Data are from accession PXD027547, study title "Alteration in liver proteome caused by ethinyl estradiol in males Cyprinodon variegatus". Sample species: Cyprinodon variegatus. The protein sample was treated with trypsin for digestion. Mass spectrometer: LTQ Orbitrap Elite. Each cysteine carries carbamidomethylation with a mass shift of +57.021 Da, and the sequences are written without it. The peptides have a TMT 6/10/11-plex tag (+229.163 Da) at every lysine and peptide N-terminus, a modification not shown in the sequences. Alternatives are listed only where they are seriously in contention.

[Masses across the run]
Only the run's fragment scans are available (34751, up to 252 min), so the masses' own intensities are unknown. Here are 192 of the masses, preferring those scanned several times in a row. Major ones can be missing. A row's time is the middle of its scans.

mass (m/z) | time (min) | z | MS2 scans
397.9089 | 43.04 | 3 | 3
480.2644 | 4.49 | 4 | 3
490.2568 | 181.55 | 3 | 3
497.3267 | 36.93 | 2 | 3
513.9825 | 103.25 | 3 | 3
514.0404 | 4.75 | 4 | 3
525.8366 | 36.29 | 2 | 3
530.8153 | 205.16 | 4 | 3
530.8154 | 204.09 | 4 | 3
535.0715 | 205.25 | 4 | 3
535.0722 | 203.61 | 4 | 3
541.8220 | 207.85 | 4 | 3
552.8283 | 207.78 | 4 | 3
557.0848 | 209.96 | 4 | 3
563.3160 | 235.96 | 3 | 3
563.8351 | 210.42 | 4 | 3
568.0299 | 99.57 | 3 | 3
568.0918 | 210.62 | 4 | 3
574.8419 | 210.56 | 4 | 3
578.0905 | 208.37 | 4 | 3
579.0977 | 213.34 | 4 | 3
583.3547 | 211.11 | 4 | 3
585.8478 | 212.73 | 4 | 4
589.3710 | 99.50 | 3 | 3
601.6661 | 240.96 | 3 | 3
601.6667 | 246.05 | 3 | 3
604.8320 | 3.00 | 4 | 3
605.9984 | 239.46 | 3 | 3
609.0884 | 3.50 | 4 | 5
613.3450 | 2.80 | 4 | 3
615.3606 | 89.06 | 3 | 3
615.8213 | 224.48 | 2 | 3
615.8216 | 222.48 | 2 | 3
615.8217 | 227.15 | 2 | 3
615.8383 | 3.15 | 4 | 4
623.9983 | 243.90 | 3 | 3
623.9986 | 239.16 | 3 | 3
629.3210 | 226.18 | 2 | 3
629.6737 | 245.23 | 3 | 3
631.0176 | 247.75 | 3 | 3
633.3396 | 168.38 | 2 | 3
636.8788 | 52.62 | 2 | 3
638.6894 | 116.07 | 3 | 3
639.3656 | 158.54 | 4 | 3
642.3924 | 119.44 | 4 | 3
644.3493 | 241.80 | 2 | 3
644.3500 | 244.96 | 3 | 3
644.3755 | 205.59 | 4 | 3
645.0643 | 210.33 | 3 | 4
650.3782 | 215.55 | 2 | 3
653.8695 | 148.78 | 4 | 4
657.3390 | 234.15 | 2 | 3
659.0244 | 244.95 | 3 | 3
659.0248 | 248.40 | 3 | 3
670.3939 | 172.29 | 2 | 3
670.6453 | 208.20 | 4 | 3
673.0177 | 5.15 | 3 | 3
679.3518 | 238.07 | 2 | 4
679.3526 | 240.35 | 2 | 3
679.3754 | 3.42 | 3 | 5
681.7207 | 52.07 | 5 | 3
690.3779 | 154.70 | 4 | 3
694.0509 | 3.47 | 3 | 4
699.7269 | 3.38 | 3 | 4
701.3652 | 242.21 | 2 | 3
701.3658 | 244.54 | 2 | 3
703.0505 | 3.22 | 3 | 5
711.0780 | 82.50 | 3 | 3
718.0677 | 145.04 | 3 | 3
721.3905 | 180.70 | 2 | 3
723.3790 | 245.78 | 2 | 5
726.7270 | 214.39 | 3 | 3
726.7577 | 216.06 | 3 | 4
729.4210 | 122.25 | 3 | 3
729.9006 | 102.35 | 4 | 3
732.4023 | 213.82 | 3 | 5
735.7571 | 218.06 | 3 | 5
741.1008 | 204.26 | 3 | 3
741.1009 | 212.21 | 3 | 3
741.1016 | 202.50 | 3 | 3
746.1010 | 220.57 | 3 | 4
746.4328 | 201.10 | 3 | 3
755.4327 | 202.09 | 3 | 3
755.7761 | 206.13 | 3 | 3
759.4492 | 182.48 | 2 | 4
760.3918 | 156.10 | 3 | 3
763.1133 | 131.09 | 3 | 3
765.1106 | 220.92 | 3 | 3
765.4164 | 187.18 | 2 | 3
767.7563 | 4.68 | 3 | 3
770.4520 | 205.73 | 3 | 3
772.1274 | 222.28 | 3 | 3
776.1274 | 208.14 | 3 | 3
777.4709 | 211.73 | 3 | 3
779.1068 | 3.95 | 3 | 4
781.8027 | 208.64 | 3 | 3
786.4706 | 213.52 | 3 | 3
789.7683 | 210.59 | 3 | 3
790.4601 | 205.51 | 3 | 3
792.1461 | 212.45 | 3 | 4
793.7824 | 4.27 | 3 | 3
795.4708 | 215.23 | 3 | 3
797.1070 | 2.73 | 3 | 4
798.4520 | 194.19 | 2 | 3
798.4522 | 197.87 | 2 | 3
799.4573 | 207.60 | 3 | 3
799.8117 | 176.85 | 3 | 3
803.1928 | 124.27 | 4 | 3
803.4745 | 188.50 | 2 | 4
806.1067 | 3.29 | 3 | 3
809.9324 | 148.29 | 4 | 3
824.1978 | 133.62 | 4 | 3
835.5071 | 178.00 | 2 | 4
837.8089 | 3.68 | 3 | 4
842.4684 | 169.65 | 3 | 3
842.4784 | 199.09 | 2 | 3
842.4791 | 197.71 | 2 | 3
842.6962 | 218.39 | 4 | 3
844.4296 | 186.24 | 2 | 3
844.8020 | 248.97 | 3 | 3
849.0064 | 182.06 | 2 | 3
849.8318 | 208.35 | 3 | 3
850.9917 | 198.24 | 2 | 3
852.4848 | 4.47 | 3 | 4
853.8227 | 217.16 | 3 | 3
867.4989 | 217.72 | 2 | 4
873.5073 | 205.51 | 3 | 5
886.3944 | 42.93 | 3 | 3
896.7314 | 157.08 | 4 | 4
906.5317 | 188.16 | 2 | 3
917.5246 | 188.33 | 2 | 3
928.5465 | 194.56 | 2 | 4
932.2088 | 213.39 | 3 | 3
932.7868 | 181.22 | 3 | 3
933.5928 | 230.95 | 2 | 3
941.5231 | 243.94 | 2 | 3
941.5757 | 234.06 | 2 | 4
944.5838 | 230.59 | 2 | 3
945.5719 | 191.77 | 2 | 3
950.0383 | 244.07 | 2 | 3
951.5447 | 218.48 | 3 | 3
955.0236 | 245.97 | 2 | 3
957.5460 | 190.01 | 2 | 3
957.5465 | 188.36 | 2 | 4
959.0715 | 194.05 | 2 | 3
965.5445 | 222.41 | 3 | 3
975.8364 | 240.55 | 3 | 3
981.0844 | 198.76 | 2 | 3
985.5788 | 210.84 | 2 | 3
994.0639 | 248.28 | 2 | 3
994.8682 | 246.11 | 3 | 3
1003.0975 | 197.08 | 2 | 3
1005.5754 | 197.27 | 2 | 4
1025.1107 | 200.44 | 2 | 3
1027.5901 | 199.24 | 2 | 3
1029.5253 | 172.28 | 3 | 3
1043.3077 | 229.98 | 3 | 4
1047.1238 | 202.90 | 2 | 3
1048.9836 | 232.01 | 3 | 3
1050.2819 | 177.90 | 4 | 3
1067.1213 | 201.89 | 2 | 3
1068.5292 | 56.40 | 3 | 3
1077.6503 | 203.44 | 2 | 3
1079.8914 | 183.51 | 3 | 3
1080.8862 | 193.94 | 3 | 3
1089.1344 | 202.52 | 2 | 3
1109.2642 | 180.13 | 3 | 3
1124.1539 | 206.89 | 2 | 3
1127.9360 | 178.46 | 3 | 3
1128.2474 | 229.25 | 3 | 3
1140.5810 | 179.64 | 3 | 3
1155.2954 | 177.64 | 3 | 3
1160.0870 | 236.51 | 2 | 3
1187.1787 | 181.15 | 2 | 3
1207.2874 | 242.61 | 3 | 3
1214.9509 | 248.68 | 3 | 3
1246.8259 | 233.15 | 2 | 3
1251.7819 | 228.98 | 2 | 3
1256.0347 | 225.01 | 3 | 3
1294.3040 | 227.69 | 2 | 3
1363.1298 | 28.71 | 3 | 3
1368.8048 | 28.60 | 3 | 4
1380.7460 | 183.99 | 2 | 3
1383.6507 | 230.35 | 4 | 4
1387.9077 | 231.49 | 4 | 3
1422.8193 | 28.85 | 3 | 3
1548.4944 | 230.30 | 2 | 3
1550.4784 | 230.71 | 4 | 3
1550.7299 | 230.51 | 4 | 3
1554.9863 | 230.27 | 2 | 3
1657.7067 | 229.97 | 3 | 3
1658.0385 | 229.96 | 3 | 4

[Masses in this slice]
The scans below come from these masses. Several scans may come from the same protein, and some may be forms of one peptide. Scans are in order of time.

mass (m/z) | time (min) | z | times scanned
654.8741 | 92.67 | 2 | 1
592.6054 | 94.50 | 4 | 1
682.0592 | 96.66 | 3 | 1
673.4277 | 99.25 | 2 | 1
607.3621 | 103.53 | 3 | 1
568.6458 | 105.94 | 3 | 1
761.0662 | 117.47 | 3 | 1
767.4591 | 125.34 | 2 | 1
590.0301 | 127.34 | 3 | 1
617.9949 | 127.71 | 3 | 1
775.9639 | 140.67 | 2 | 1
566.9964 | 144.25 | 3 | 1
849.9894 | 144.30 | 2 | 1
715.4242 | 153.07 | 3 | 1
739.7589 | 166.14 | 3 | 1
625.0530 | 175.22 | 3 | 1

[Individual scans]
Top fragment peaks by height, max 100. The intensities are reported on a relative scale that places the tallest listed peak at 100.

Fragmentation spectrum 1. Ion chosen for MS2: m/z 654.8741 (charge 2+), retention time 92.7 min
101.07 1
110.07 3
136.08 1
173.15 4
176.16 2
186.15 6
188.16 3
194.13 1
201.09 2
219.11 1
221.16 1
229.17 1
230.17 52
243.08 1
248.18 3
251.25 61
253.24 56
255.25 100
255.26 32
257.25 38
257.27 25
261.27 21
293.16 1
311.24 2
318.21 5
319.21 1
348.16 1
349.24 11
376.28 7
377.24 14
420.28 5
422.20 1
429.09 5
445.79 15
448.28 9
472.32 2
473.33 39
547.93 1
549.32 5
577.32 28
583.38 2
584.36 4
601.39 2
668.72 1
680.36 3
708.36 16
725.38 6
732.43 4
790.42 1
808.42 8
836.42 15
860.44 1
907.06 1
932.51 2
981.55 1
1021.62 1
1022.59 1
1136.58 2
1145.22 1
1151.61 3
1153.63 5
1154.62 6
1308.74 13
Candidates, best first:
  FAEMQPK (confidence 99%)
Source protein: Eukaryotic translation elongation factor 1 gamma (A0A3Q2GQB4)
Fragment ions: 101.07 -> imm. Q, 230.17 -> intact tag, 349.24 -> a1, 376.28 -> y1, 377.24 -> b1, 420.28 -> a2, 448.28 -> b2, 473.33 -> y2, 549.32 -> a3, 577.32 -> b3, 583.38 -> y3-H2O, 584.36 -> y3-NH3, 601.39 -> y3, 680.36 -> a4, 708.36 -> b4, 732.43 -> y4, 808.42 -> a5, 836.42 -> b5, 932.51 -> y6, 1308.74 -> prec

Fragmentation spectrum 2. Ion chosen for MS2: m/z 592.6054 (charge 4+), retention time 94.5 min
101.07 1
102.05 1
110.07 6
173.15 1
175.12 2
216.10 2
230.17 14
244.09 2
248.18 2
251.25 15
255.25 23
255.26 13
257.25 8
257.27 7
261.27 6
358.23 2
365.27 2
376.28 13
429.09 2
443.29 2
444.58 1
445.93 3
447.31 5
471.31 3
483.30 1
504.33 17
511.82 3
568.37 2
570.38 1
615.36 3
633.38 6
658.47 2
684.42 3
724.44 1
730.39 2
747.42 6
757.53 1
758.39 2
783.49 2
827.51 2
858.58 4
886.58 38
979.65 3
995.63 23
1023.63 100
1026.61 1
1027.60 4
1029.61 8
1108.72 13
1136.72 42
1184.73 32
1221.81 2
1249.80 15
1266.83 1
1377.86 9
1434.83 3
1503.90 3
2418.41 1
Candidates, best first:
  AKVEHLIQSGVNEGAK (confidence 99%)
Source protein: a variant or close relative of Methylmalonate-semialdehyde/malonate-semialdehyde dehydrogenase [acylating], mitochondrial (A0A3Q2EJU0)
Fragment ions: 101.07 -> imm. Q, 102.05 -> imm. E, 110.07 -> imm. H, 216.10 -> QS internal, 230.17 -> intact tag, 244.09 -> NE internal, 376.28 -> y1, 447.31 -> y2, 504.33 -> y3, 615.36 -> y4-H2O, 633.38 -> y4, 658.47 -> b2, 724.44 -> b9-NH3^2, 730.39 -> y5-NH3, 747.42 -> y5, 757.53 -> b3, 858.58 -> a4, 886.58 -> b4, 995.63 -> a5, 1023.63 -> b5, 1108.72 -> a6, 1136.72 -> b6, 1221.81 -> a7, 1249.80 -> b7, 1377.86 -> b8, 1503.90 -> b10-H2O

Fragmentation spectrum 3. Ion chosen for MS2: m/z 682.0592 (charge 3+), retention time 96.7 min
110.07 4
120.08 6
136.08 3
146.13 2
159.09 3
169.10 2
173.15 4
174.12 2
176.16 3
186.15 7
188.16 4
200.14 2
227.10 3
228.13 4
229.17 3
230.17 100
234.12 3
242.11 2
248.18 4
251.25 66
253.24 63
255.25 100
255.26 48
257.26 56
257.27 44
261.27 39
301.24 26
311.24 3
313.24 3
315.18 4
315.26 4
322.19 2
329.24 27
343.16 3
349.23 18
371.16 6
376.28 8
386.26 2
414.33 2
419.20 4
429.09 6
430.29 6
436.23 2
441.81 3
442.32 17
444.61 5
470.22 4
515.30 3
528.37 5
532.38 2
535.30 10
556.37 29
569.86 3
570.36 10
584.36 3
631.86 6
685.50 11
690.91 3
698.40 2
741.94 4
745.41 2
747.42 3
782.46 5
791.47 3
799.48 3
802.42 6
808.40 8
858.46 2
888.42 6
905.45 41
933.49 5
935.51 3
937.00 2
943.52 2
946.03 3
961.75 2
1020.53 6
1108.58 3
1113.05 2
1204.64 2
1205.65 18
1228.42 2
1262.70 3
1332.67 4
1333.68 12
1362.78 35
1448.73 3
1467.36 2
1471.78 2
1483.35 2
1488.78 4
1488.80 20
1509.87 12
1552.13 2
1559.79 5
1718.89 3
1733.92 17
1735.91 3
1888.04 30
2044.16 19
Candidates, best first:
  VLNPEKPGSEVNFR (confidence 99%)
Source protein: Eukaryotic translation initiation factor 4 gamma 1 (A0A3Q2DMG8)
Fragment ions: 120.08 -> imm. F, 230.17 -> intact tag, 242.11 -> PGS internal, 301.24 -> a1, 322.19 -> y2, 329.24 -> b1, 343.16 -> EVN internal, 371.16 -> PGSE internal, 414.33 -> a2, 419.20 -> y3-NH3, 436.23 -> y3, 442.32 -> b2, 470.22 -> PGSEV internal, 528.37 -> a3, 535.30 -> y4, 556.37 -> b3, 570.36 -> b6^2, 584.36 -> PEK internal, 631.86 -> y9^2, 690.91 -> b9^2, 698.40 -> NPEK internal, 782.46 -> b5, 808.40 -> y7, 858.46 -> y13^2, 888.42 -> y8-NH3, 905.45 -> y8, 1262.70 -> y9, 1471.78 -> y11-NH3, 1488.80 -> y11, 1509.87 -> b10, 2044.16 -> prec

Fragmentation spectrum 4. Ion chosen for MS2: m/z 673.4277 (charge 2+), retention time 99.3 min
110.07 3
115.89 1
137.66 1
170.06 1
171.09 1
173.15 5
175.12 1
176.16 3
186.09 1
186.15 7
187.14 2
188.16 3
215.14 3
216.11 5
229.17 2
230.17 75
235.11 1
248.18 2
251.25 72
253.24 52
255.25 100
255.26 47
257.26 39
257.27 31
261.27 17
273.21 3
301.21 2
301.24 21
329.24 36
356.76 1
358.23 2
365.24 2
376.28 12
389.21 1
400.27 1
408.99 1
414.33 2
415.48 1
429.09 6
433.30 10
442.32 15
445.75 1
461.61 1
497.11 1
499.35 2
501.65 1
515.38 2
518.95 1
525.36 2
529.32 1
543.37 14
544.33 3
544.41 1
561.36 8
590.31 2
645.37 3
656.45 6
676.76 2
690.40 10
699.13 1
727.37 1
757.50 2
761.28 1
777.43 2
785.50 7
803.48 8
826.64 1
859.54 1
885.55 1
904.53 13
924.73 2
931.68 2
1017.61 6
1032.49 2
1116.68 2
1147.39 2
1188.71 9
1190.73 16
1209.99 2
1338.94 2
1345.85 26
Candidates, best first:
  VITLEQGK (confidence 99%)
Source protein: a variant or close relative of Methylmalonate-semialdehyde/malonate-semialdehyde dehydrogenase [acylating], mitochondrial (A0A3Q2EJU0)
Fragment ions: 230.17 -> intact tag, 301.24 -> a1, 329.24 -> b1, 376.28 -> y1, 414.33 -> a2, 433.30 -> y2, 442.32 -> b2, 515.38 -> a3, 525.36 -> b3-H2O, 543.37 -> b3, 544.33 -> y3-NH3, 561.36 -> y3, 656.45 -> b4, 690.40 -> y4, 757.50 -> a5, 785.50 -> b5, 803.48 -> y5, 904.53 -> y6, 1017.61 -> y7, 1345.85 -> prec

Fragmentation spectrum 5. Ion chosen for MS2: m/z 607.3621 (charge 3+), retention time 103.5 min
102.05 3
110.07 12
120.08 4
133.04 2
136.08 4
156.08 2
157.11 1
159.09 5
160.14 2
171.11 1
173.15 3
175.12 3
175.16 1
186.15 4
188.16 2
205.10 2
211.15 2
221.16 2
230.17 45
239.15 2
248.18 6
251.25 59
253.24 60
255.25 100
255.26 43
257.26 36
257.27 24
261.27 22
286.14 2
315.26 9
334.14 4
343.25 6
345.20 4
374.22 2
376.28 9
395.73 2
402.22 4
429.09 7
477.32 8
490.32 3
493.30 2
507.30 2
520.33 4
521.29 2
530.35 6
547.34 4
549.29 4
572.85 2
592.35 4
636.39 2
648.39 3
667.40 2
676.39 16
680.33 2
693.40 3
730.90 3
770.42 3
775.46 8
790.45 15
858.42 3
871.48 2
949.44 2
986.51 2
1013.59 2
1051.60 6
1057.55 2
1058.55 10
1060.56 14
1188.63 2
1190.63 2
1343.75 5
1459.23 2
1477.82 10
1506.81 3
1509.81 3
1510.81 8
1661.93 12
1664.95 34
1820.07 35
Candidates, best first:
  IFGEVVRPTDTK (confidence 99%)
Source protein: Small ribosomal subunit protein mS33 (A0A3Q2CV81)
Fragment ions: 102.05 -> imm. E, 120.08 -> imm. F, 230.17 -> intact tag, 315.26 -> a1, 343.25 -> b1, 376.28 -> y1, 395.73 -> y5^2, 477.32 -> y2, 490.32 -> b2, 507.30 -> b7-NH3^2, 547.34 -> b3, 572.85 -> y8^2, 592.35 -> y3, 648.39 -> a4, 676.39 -> b4, 693.40 -> y4, 730.90 -> y11-NH3^2, 775.46 -> b5, 790.45 -> y5, 1343.75 -> b10, 1477.82 -> y11, 1820.07 -> prec

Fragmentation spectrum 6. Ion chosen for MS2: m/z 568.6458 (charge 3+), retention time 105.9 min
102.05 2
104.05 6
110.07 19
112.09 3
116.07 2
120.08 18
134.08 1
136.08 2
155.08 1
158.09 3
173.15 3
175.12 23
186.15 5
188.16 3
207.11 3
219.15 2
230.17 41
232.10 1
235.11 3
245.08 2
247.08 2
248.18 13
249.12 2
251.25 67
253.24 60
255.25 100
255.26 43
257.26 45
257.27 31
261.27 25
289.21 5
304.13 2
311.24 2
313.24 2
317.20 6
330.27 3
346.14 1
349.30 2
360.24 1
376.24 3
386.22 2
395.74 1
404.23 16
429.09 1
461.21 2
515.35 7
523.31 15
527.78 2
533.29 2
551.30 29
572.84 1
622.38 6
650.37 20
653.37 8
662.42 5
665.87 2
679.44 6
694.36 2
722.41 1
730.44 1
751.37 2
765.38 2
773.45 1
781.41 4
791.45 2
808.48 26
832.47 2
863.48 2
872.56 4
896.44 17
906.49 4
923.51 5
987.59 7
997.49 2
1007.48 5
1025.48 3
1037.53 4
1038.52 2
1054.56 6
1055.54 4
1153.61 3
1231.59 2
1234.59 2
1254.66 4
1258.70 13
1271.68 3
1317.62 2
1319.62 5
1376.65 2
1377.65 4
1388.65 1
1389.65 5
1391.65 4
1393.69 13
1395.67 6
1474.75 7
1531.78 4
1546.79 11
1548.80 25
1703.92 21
Candidates, best first:
  SSFVMDEFKR (confidence 99%)
Source protein: Eukaryotic translation elongation factor 1 gamma (A0A3Q2GQB4)
Fragment ions: 102.05 -> imm. E, 104.05 -> imm. M, 112.09 -> imm. R-NH3, 120.08 -> imm. F, 158.09 -> y1-NH3, 175.12 -> y1, 230.17 -> intact tag, 289.21 -> a1, 317.20 -> b1, 346.14 -> VMD internal, 376.24 -> a2, 386.22 -> b2-H2O, 395.74 -> y4-H2O^2, 404.23 -> b2, 515.35 -> y2-NH3, 523.31 -> a3, 527.78 -> y6^2, 533.29 -> b3-H2O, 551.30 -> b3, 622.38 -> a4, 650.37 -> b4, 662.42 -> y3-NH3, 679.44 -> y3, 694.36 -> y9^2, 781.41 -> b5, 791.45 -> y4-NH3, 808.48 -> y4, 896.44 -> b6, 906.49 -> y5-NH3, 923.51 -> y5, 997.49 -> a7, 1007.48 -> b7-H2O, 1025.48 -> b7, 1037.53 -> y6-NH3, 1054.56 -> y6, 1153.61 -> y7, 1703.92 -> prec

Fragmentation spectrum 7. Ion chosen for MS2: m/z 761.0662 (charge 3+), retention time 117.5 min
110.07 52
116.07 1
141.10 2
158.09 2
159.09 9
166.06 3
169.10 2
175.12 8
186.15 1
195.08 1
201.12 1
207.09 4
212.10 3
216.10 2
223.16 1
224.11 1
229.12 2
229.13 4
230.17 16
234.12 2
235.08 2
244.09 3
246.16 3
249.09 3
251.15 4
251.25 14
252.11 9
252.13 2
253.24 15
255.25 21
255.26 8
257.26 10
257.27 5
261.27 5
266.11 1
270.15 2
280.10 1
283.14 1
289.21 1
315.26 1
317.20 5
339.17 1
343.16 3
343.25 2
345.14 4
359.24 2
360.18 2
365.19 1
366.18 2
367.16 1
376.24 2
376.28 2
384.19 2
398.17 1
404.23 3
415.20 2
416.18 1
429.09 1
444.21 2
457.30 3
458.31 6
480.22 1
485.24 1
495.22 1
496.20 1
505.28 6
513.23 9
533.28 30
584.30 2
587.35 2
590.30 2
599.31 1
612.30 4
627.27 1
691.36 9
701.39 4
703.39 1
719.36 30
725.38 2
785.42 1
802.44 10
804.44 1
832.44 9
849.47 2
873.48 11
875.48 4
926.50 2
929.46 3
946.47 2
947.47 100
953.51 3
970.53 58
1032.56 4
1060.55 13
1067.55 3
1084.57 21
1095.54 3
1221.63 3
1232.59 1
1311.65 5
Candidates, best first:
  SSEWLDIHNPATNEVIAR (confidence 99%)
Source protein: Methylmalonate-semialdehyde/malonate-semialdehyde dehydrogenase [acylating], mitochondrial (A0A3Q2EJU0)
Fragment ions: 110.07 -> imm. H, 141.10 -> PA-CO internal, 158.09 -> y1-NH3, 159.09 -> imm. W, 169.10 -> PA internal, 175.12 -> y1, 201.12 -> LD-CO internal, 212.10 -> NP internal, 216.10 -> TN internal, 223.16 -> IH-CO internal, 224.11 -> HN-CO internal, 229.12 -> LD internal, 229.13 -> y2-NH3, 230.17 -> intact tag, 244.09 -> NE internal, 246.16 -> y2, 251.15 -> IH internal, 252.11 -> HN internal, 252.13 -> PAT-H2O internal, 270.15 -> PAT internal, 283.14 -> NPA internal, 289.21 -> a1, 317.20 -> b1, 343.16 -> NEV internal, 345.14 -> TNE internal, 359.24 -> y3, 365.19 -> IHN internal, 366.18 -> DIH internal, 376.24 -> a2, 384.19 -> NPAT internal, 404.23 -> b2, 415.20 -> WLD internal, 416.18 -> ATNE internal, 444.21 -> TNEV internal, 458.31 -> y4, 480.22 -> DIHN internal, 505.28 -> a3, 513.23 -> PATNE internal, 533.28 -> b3, 587.35 -> y5, 590.30 -> b8-H2O^2, 599.31 -> b8^2, 612.30 -> PATNEV internal, 691.36 -> a4, 701.39 -> y6, 719.36 -> b4, 725.38 -> y13^2, 802.44 -> y7, 804.44 -> a5, 832.44 -> b5, 873.48 -> y8, 929.46 -> b6-H2O, 947.47 -> b6, 953.51 -> y9-NH3, 970.53 -> y9, 1032.56 -> a7, 1060.55 -> b7, 1067.55 -> y10-NH3, 1084.57 -> y10, 1221.63 -> y11, 1311.65 -> b9

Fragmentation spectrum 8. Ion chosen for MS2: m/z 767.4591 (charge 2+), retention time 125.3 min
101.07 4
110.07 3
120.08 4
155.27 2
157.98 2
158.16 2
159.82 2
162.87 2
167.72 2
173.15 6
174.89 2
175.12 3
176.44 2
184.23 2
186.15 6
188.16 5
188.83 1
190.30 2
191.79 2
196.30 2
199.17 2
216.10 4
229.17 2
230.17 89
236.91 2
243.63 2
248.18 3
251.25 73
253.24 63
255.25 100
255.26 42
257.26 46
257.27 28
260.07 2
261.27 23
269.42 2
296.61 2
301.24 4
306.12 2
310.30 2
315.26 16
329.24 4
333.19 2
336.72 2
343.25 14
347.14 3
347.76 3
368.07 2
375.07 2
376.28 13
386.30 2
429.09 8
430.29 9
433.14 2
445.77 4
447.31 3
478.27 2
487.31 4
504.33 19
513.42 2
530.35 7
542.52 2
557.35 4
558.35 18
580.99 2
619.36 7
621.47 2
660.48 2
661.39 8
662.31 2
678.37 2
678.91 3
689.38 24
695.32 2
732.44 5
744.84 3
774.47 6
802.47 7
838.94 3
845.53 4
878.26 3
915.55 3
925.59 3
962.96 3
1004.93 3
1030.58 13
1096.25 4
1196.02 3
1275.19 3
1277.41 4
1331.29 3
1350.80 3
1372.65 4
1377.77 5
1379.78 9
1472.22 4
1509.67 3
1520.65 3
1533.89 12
Candidates, best first:
  LSQMILDQK (confidence 99%)
Source protein: Proteasome 26S subunit, non-ATPase 11b (A0A3Q2DVL8)
Fragment ions: 101.07 -> imm. Q, 230.17 -> intact tag, 315.26 -> a1, 343.25 -> b1, 376.28 -> y1, 430.29 -> b2, 487.31 -> y2-NH3, 504.33 -> y2, 530.35 -> a3, 558.35 -> b3, 619.36 -> y3, 661.39 -> a4, 689.38 -> b4, 732.44 -> y4, 774.47 -> a5, 802.47 -> b5, 845.53 -> y5, 915.55 -> b6, 1030.58 -> b7

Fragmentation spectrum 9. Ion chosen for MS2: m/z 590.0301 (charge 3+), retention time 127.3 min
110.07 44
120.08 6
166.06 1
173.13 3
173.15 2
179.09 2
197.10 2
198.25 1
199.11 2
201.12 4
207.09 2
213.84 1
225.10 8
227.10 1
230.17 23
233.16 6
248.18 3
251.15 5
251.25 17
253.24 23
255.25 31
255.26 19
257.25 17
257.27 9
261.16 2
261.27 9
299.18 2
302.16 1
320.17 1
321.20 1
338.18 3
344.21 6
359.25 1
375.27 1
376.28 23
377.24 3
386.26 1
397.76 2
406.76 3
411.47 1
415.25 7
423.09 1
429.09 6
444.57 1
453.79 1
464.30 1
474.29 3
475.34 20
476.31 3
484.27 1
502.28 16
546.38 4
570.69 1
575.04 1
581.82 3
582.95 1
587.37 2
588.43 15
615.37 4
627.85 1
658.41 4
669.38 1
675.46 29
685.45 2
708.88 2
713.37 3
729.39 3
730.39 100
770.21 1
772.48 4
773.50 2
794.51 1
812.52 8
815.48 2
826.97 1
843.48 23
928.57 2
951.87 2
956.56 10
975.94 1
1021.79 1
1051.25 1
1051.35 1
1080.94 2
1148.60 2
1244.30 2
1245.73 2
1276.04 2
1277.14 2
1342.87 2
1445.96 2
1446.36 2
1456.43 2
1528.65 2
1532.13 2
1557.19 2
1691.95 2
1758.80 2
Candidates, best first:
  NASIDILHSIVK (confidence 99%)
Source protein: a variant or close relative of Proteasome 26S subunit, non-ATPase 11b (A0A3Q2DVL8)
Fragment ions: 110.07 -> imm. H, 173.13 -> SI-CO internal, 197.10 -> HS-CO internal, 201.12 -> SI internal, 207.09 -> HS-H2O internal, 225.10 -> HS internal, 230.17 -> intact tag, 251.15 -> LH internal, 320.17 -> LHS-H2O internal, 338.18 -> LHS internal, 344.21 -> b1, 359.25 -> y1-NH3, 376.28 -> y1, 397.76 -> y5-H2O^2, 406.76 -> y5^2, 415.25 -> b2, 474.29 -> a3, 475.34 -> y2, 484.27 -> b3-H2O, 502.28 -> b3, 581.82 -> b9-H2O^2, 587.37 -> a4, 588.43 -> y3, 615.37 -> b4, 675.46 -> y4, 713.37 -> b5-NH3, 730.39 -> b5, 794.51 -> y5-H2O, 812.52 -> y5, 815.48 -> a6, 843.48 -> b6, 928.57 -> a7, 956.56 -> b7

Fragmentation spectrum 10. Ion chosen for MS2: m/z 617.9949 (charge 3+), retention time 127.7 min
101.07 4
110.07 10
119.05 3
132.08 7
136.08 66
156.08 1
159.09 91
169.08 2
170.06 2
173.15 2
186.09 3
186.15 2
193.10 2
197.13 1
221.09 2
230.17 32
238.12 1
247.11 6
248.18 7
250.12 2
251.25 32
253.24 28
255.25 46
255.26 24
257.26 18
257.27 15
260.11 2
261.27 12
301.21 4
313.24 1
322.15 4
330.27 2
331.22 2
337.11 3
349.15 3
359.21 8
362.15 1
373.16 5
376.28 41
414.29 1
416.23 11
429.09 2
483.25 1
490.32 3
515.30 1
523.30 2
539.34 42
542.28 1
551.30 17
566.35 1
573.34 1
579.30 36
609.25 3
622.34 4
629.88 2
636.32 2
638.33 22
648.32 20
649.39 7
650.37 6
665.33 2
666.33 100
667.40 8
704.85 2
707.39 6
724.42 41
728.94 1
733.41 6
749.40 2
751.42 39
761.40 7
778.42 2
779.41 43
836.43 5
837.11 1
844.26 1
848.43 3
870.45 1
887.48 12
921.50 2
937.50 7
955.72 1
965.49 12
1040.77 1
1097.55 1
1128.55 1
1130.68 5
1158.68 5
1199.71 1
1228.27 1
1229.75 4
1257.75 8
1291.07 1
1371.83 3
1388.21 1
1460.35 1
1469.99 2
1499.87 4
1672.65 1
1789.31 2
Candidates, best first:
  EGYSIWYGQYK (confidence 99%)
Source protein: Eukaryotic translation elongation factor 1 gamma (A0A3Q2GQB4)
Fragment ions: 101.07 -> imm. Q, 136.08 -> imm. Y, 159.09 -> imm. W, 186.09 -> GQ internal, 193.10 -> GY-CO internal, 221.09 -> GY internal, 230.17 -> intact tag, 331.22 -> a1, 349.15 -> YGQ internal, 359.21 -> b1, 376.28 -> y1, 416.23 -> b2, 539.34 -> y2, 551.30 -> a3, 579.30 -> b3, 638.33 -> a4, 648.32 -> b4-H2O, 649.39 -> y3-H2O, 650.37 -> y3-NH3, 666.33 -> b4, 667.40 -> y3, 707.39 -> y4-NH3, 724.42 -> y4, 751.42 -> a5, 761.40 -> b5-H2O, 779.41 -> b5, 870.45 -> y5-NH3, 887.48 -> y5, 937.50 -> a6, 965.49 -> b6, 1128.55 -> b7

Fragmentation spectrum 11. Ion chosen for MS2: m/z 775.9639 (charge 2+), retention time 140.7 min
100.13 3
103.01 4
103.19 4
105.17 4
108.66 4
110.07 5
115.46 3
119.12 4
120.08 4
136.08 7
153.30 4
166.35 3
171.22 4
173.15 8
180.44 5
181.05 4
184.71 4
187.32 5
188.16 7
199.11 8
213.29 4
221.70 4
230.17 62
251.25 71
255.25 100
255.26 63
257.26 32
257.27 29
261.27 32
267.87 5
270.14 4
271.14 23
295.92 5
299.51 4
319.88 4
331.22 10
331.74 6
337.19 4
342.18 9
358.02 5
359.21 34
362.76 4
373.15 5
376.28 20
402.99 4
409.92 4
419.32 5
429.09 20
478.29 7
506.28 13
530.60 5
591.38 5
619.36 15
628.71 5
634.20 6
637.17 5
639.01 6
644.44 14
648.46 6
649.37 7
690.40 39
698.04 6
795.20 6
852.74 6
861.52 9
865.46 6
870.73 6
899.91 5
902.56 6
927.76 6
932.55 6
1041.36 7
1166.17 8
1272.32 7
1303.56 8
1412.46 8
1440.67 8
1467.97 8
Candidates, best first:
  EFLALVGSEK (confidence 75%)
Source protein: Large ribosomal subunit protein mL53 (A0A3Q2G9X6), if the peptide is right
Fragment ions: 120.08 -> imm. F, 230.17 -> intact tag, 331.22 -> a1, 359.21 -> b1, 376.28 -> y1, 478.29 -> a2, 506.28 -> b2, 591.38 -> a3, 619.36 -> b3, 649.37 -> y4, 690.40 -> b4, 861.52 -> y6, 902.56 -> b6, 932.55 -> y7

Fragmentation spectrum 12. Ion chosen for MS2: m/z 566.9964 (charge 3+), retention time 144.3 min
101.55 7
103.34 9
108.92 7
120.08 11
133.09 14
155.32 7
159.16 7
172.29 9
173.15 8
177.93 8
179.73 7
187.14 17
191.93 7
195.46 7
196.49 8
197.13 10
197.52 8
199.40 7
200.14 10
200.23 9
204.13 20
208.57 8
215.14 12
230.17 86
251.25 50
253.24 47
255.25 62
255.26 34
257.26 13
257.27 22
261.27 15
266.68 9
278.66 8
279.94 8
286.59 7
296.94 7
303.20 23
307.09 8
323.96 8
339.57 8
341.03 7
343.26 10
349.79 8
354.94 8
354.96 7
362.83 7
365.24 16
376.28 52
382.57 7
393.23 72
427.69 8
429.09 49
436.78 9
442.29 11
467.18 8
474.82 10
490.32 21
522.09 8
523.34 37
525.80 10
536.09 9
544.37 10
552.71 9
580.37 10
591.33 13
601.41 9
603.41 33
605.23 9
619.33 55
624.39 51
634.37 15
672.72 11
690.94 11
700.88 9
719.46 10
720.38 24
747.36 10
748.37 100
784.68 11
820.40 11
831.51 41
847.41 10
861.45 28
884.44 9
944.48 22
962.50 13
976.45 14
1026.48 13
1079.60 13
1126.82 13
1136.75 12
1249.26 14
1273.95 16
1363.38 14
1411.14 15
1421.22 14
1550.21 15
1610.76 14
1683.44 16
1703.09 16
Candidates, best first:
  YPEELTLTFK (confidence 99%)
Source protein: Eukaryotic translation elongation factor 1 gamma (A0A3Q2GQB4)
Fragment ions: 120.08 -> imm. F, 230.17 -> intact tag, 365.24 -> a1, 376.28 -> y1, 393.23 -> b1, 523.34 -> y2, 591.33 -> a3, 619.33 -> b3, 624.39 -> y3, 719.46 -> y4-H2O, 720.38 -> a4, 748.37 -> b4, 861.45 -> b5, 944.48 -> b6-H2O, 962.50 -> b6

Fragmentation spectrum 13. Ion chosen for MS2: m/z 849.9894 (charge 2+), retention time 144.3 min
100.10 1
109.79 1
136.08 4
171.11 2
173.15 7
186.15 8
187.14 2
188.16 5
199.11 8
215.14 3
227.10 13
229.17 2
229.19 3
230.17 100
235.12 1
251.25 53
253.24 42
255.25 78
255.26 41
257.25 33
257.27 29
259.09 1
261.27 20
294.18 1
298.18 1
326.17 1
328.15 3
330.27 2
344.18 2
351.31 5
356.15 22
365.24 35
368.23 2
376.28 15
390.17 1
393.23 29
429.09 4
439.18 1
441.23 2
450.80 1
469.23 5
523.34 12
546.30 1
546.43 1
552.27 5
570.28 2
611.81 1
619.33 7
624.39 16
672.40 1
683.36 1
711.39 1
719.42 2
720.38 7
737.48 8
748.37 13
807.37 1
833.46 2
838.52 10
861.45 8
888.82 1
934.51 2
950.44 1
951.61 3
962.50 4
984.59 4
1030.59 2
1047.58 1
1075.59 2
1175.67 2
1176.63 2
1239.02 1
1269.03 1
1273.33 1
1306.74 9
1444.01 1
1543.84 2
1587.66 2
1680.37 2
The same neutral mass as scan 12, in a different charge state and at about the same time. Recurring here: scan 12's b1, b3, b4, b5, b6, y1, y2 and y3.
Candidates, best first:
  YPEELTLTFK (confidence 99%)
Source protein: Eukaryotic translation elongation factor 1 gamma (A0A3Q2GQB4)
Fragment ions: 136.08 -> imm. Y, 230.17 -> intact tag, 326.17 -> ELT-H2O internal, 344.18 -> ELT internal, 356.15 -> PEE internal, 365.24 -> a1, 376.28 -> y1, 393.23 -> b1, 469.23 -> PEEL internal, 523.34 -> y2, 570.28 -> PEELT internal, 619.33 -> b3, 624.39 -> y3, 683.36 -> PEELTL internal, 720.38 -> a4, 737.48 -> y4, 748.37 -> b4, 833.46 -> a5, 838.52 -> y5, 861.45 -> b5, 934.51 -> a6, 951.61 -> y6, 962.50 -> b6, 1075.59 -> b7, 1176.63 -> b8, 1306.74 -> y9

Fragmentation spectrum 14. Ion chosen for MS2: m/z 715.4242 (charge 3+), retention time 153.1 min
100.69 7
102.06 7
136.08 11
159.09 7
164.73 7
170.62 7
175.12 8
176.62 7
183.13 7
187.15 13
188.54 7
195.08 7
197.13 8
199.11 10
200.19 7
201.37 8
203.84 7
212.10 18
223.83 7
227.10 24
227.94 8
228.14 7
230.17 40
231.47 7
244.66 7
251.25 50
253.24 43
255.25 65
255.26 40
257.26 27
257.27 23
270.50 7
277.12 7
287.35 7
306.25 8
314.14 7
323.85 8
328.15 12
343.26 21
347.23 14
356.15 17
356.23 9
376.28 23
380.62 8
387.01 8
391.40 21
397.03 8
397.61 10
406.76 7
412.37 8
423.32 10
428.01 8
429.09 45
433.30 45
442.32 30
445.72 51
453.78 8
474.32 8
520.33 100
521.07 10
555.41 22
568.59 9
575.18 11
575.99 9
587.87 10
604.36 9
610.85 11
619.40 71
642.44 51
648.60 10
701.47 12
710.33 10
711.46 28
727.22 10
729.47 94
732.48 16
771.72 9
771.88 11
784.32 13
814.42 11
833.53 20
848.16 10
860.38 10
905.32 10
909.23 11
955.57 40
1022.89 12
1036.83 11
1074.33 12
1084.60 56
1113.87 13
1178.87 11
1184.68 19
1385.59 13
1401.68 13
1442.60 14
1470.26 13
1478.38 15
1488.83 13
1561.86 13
Candidates, best first:
  IVLSSPEEVQTLVSGK (confidence 99%)
Source protein: Proteasome 26S subunit, non-ATPase 11b (A0A3Q2DVL8)
Fragment ions: 102.06 -> imm. E, 230.17 -> intact tag, 314.14 -> SPE internal, 343.26 -> b1, 356.15 -> PEE internal, 376.28 -> y1, 433.30 -> y2, 442.32 -> b2, 520.33 -> y3, 555.41 -> b3, 619.40 -> y4, 642.44 -> b4, 701.47 -> a5, 711.46 -> b5-H2O, 729.47 -> b5, 732.48 -> y5, 833.53 -> y6, 955.57 -> b7, 1084.60 -> b8

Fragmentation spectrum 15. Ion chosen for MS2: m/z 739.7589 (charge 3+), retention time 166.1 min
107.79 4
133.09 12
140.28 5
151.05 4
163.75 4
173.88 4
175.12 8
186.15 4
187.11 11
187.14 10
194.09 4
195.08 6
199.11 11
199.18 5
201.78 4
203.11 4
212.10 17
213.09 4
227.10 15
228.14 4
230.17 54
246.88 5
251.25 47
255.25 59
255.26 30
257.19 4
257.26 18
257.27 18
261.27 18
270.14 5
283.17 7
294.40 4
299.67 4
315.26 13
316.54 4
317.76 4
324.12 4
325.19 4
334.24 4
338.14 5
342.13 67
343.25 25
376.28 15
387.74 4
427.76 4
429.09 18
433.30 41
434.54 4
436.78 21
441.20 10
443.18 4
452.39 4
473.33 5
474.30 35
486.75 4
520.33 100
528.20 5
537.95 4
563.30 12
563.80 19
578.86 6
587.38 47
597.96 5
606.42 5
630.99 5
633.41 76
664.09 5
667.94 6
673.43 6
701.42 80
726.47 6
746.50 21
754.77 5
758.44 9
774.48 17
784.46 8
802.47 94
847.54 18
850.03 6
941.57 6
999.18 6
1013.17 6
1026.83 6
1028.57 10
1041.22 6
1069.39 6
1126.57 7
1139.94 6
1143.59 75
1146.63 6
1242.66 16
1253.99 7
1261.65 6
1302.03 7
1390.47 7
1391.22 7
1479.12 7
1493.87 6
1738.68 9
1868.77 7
Candidates, best first:
  IMLNTPEDVQTLISGK (confidence 99%)
Source protein: a variant or close relative of Proteasome 26S subunit, non-ATPase 11b (A0A3Q2DVL8)
Fragment ions: 199.11 -> TP internal, 227.10 -> PE internal, 228.14 -> LN internal, 230.17 -> intact tag, 315.26 -> a1, 324.12 -> PED-H2O internal, 342.13 -> PED internal, 343.25 -> b1, 376.28 -> y1, 433.30 -> y2, 441.20 -> PEDV internal, 443.18 -> TPED internal, 474.30 -> b2, 520.33 -> y3, 587.38 -> b3, 633.41 -> y4, 673.43 -> a4, 701.42 -> b4, 746.50 -> y5, 774.48 -> a5, 784.46 -> b5-H2O, 802.47 -> b5, 847.54 -> y6, 1028.57 -> b7, 1126.57 -> b8-NH3, 1143.59 -> b8, 1242.66 -> b9

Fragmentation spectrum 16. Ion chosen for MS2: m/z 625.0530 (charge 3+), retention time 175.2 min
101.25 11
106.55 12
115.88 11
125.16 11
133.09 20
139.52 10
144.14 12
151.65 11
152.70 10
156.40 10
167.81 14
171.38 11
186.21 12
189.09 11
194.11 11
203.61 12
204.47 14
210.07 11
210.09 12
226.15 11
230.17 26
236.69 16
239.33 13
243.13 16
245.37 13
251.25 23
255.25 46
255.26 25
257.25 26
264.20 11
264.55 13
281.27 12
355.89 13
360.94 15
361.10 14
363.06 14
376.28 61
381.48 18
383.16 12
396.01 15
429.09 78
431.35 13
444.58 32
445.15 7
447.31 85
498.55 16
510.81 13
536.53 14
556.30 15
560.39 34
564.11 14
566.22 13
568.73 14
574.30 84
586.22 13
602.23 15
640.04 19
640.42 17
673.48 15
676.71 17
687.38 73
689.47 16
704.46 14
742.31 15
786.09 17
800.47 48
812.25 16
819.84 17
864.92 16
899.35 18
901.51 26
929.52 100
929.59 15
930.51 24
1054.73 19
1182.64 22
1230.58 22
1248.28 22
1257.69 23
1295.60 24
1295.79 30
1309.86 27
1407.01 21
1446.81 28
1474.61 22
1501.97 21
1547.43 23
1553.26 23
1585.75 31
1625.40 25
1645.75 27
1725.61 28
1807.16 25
Candidates, best first:
  EQSILELGTLLAK (confidence 99%)
Source protein: Proteasome 26S subunit, non-ATPase 11b (A0A3Q2DVL8)
Fragment ions: 230.17 -> intact tag, 376.28 -> y1, 447.31 -> y2, 556.30 -> b3-H2O, 560.39 -> y3, 574.30 -> b3, 673.48 -> y4, 687.38 -> b4, 800.47 -> b5, 901.51 -> a6, 929.52 -> b6, 1182.64 -> b9-H2O

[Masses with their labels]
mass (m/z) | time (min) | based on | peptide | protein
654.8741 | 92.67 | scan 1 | FAEMQPK | Eukaryotic translation elongation factor 1 gamma (A0A3Q2GQB4)
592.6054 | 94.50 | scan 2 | AKVEHLIQSGVNEGAK | a variant or close relative of Methylmalonate-semialdehyde/malonate-semialdehyde dehydrogenase [acylating], mitochondrial (A0A3Q2EJU0)
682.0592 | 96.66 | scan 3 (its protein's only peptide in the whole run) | VLNPEKPGSEVNFR | Eukaryotic translation initiation factor 4 gamma 1 (A0A3Q2DMG8) (rests on one peptide)
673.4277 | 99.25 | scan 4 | VITLEQGK | a variant or close relative of Methylmalonate-semialdehyde/malonate-semialdehyde dehydrogenase [acylating], mitochondrial (A0A3Q2EJU0)
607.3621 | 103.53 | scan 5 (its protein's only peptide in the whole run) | IFGEVVRPTDTK | Small ribosomal subunit protein mS33 (A0A3Q2CV81) (rests on one peptide)
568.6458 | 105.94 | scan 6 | SSFVMDEFKR | Eukaryotic translation elongation factor 1 gamma (A0A3Q2GQB4)
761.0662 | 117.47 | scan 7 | SSEWLDIHNPATNEVIAR | Methylmalonate-semialdehyde/malonate-semialdehyde dehydrogenase [acylating], mitochondrial (A0A3Q2EJU0)
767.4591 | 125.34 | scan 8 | LSQMILDQK | Proteasome 26S subunit, non-ATPase 11b (A0A3Q2DVL8)
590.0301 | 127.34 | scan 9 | NASIDILHSIVK | a variant or close relative of Proteasome 26S subunit, non-ATPase 11b (A0A3Q2DVL8)
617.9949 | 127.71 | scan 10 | EGYSIWYGQYK | Eukaryotic translation elongation factor 1 gamma (A0A3Q2GQB4)
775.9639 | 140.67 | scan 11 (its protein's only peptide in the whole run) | EFLALVGSEK (uncertain) | Large ribosomal subunit protein mL53 (A0A3Q2G9X6), if the peptide is right (rests on one peptide)
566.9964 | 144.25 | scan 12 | YPEELTLTFK | Eukaryotic translation elongation factor 1 gamma (A0A3Q2GQB4)
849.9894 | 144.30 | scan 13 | YPEELTLTFK | Eukaryotic translation elongation factor 1 gamma (A0A3Q2GQB4)
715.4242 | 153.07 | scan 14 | IVLSSPEEVQTLVSGK | Proteasome 26S subunit, non-ATPase 11b (A0A3Q2DVL8)
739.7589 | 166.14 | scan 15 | IMLNTPEDVQTLISGK | a variant or close relative of Proteasome 26S subunit, non-ATPase 11b (A0A3Q2DVL8)
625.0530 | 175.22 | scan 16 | EQSILELGTLLAK | Proteasome 26S subunit, non-ATPase 11b (A0A3Q2DVL8)

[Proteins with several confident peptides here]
- Scans 1, 6, 10, 12 and 13: 4 peptides of Eukaryotic translation elongation factor 1 gamma (A0A3Q2GQB4). These scans cover residues 199-205, 264-273 and 295-315 of its 415 residues.
- Scans 2, 4 and 7: 3 peptides of Methylmalonate-semialdehyde/malonate-semialdehyde dehydrogenase [acylating], mitochondrial (A0A3Q2EJU0) or of its close relatives.
- Scans 8, 9, 14, 15 and 16: 5 peptides of Proteasome 26S subunit, non-ATPase 11b (A0A3Q2DVL8) or of its close relatives.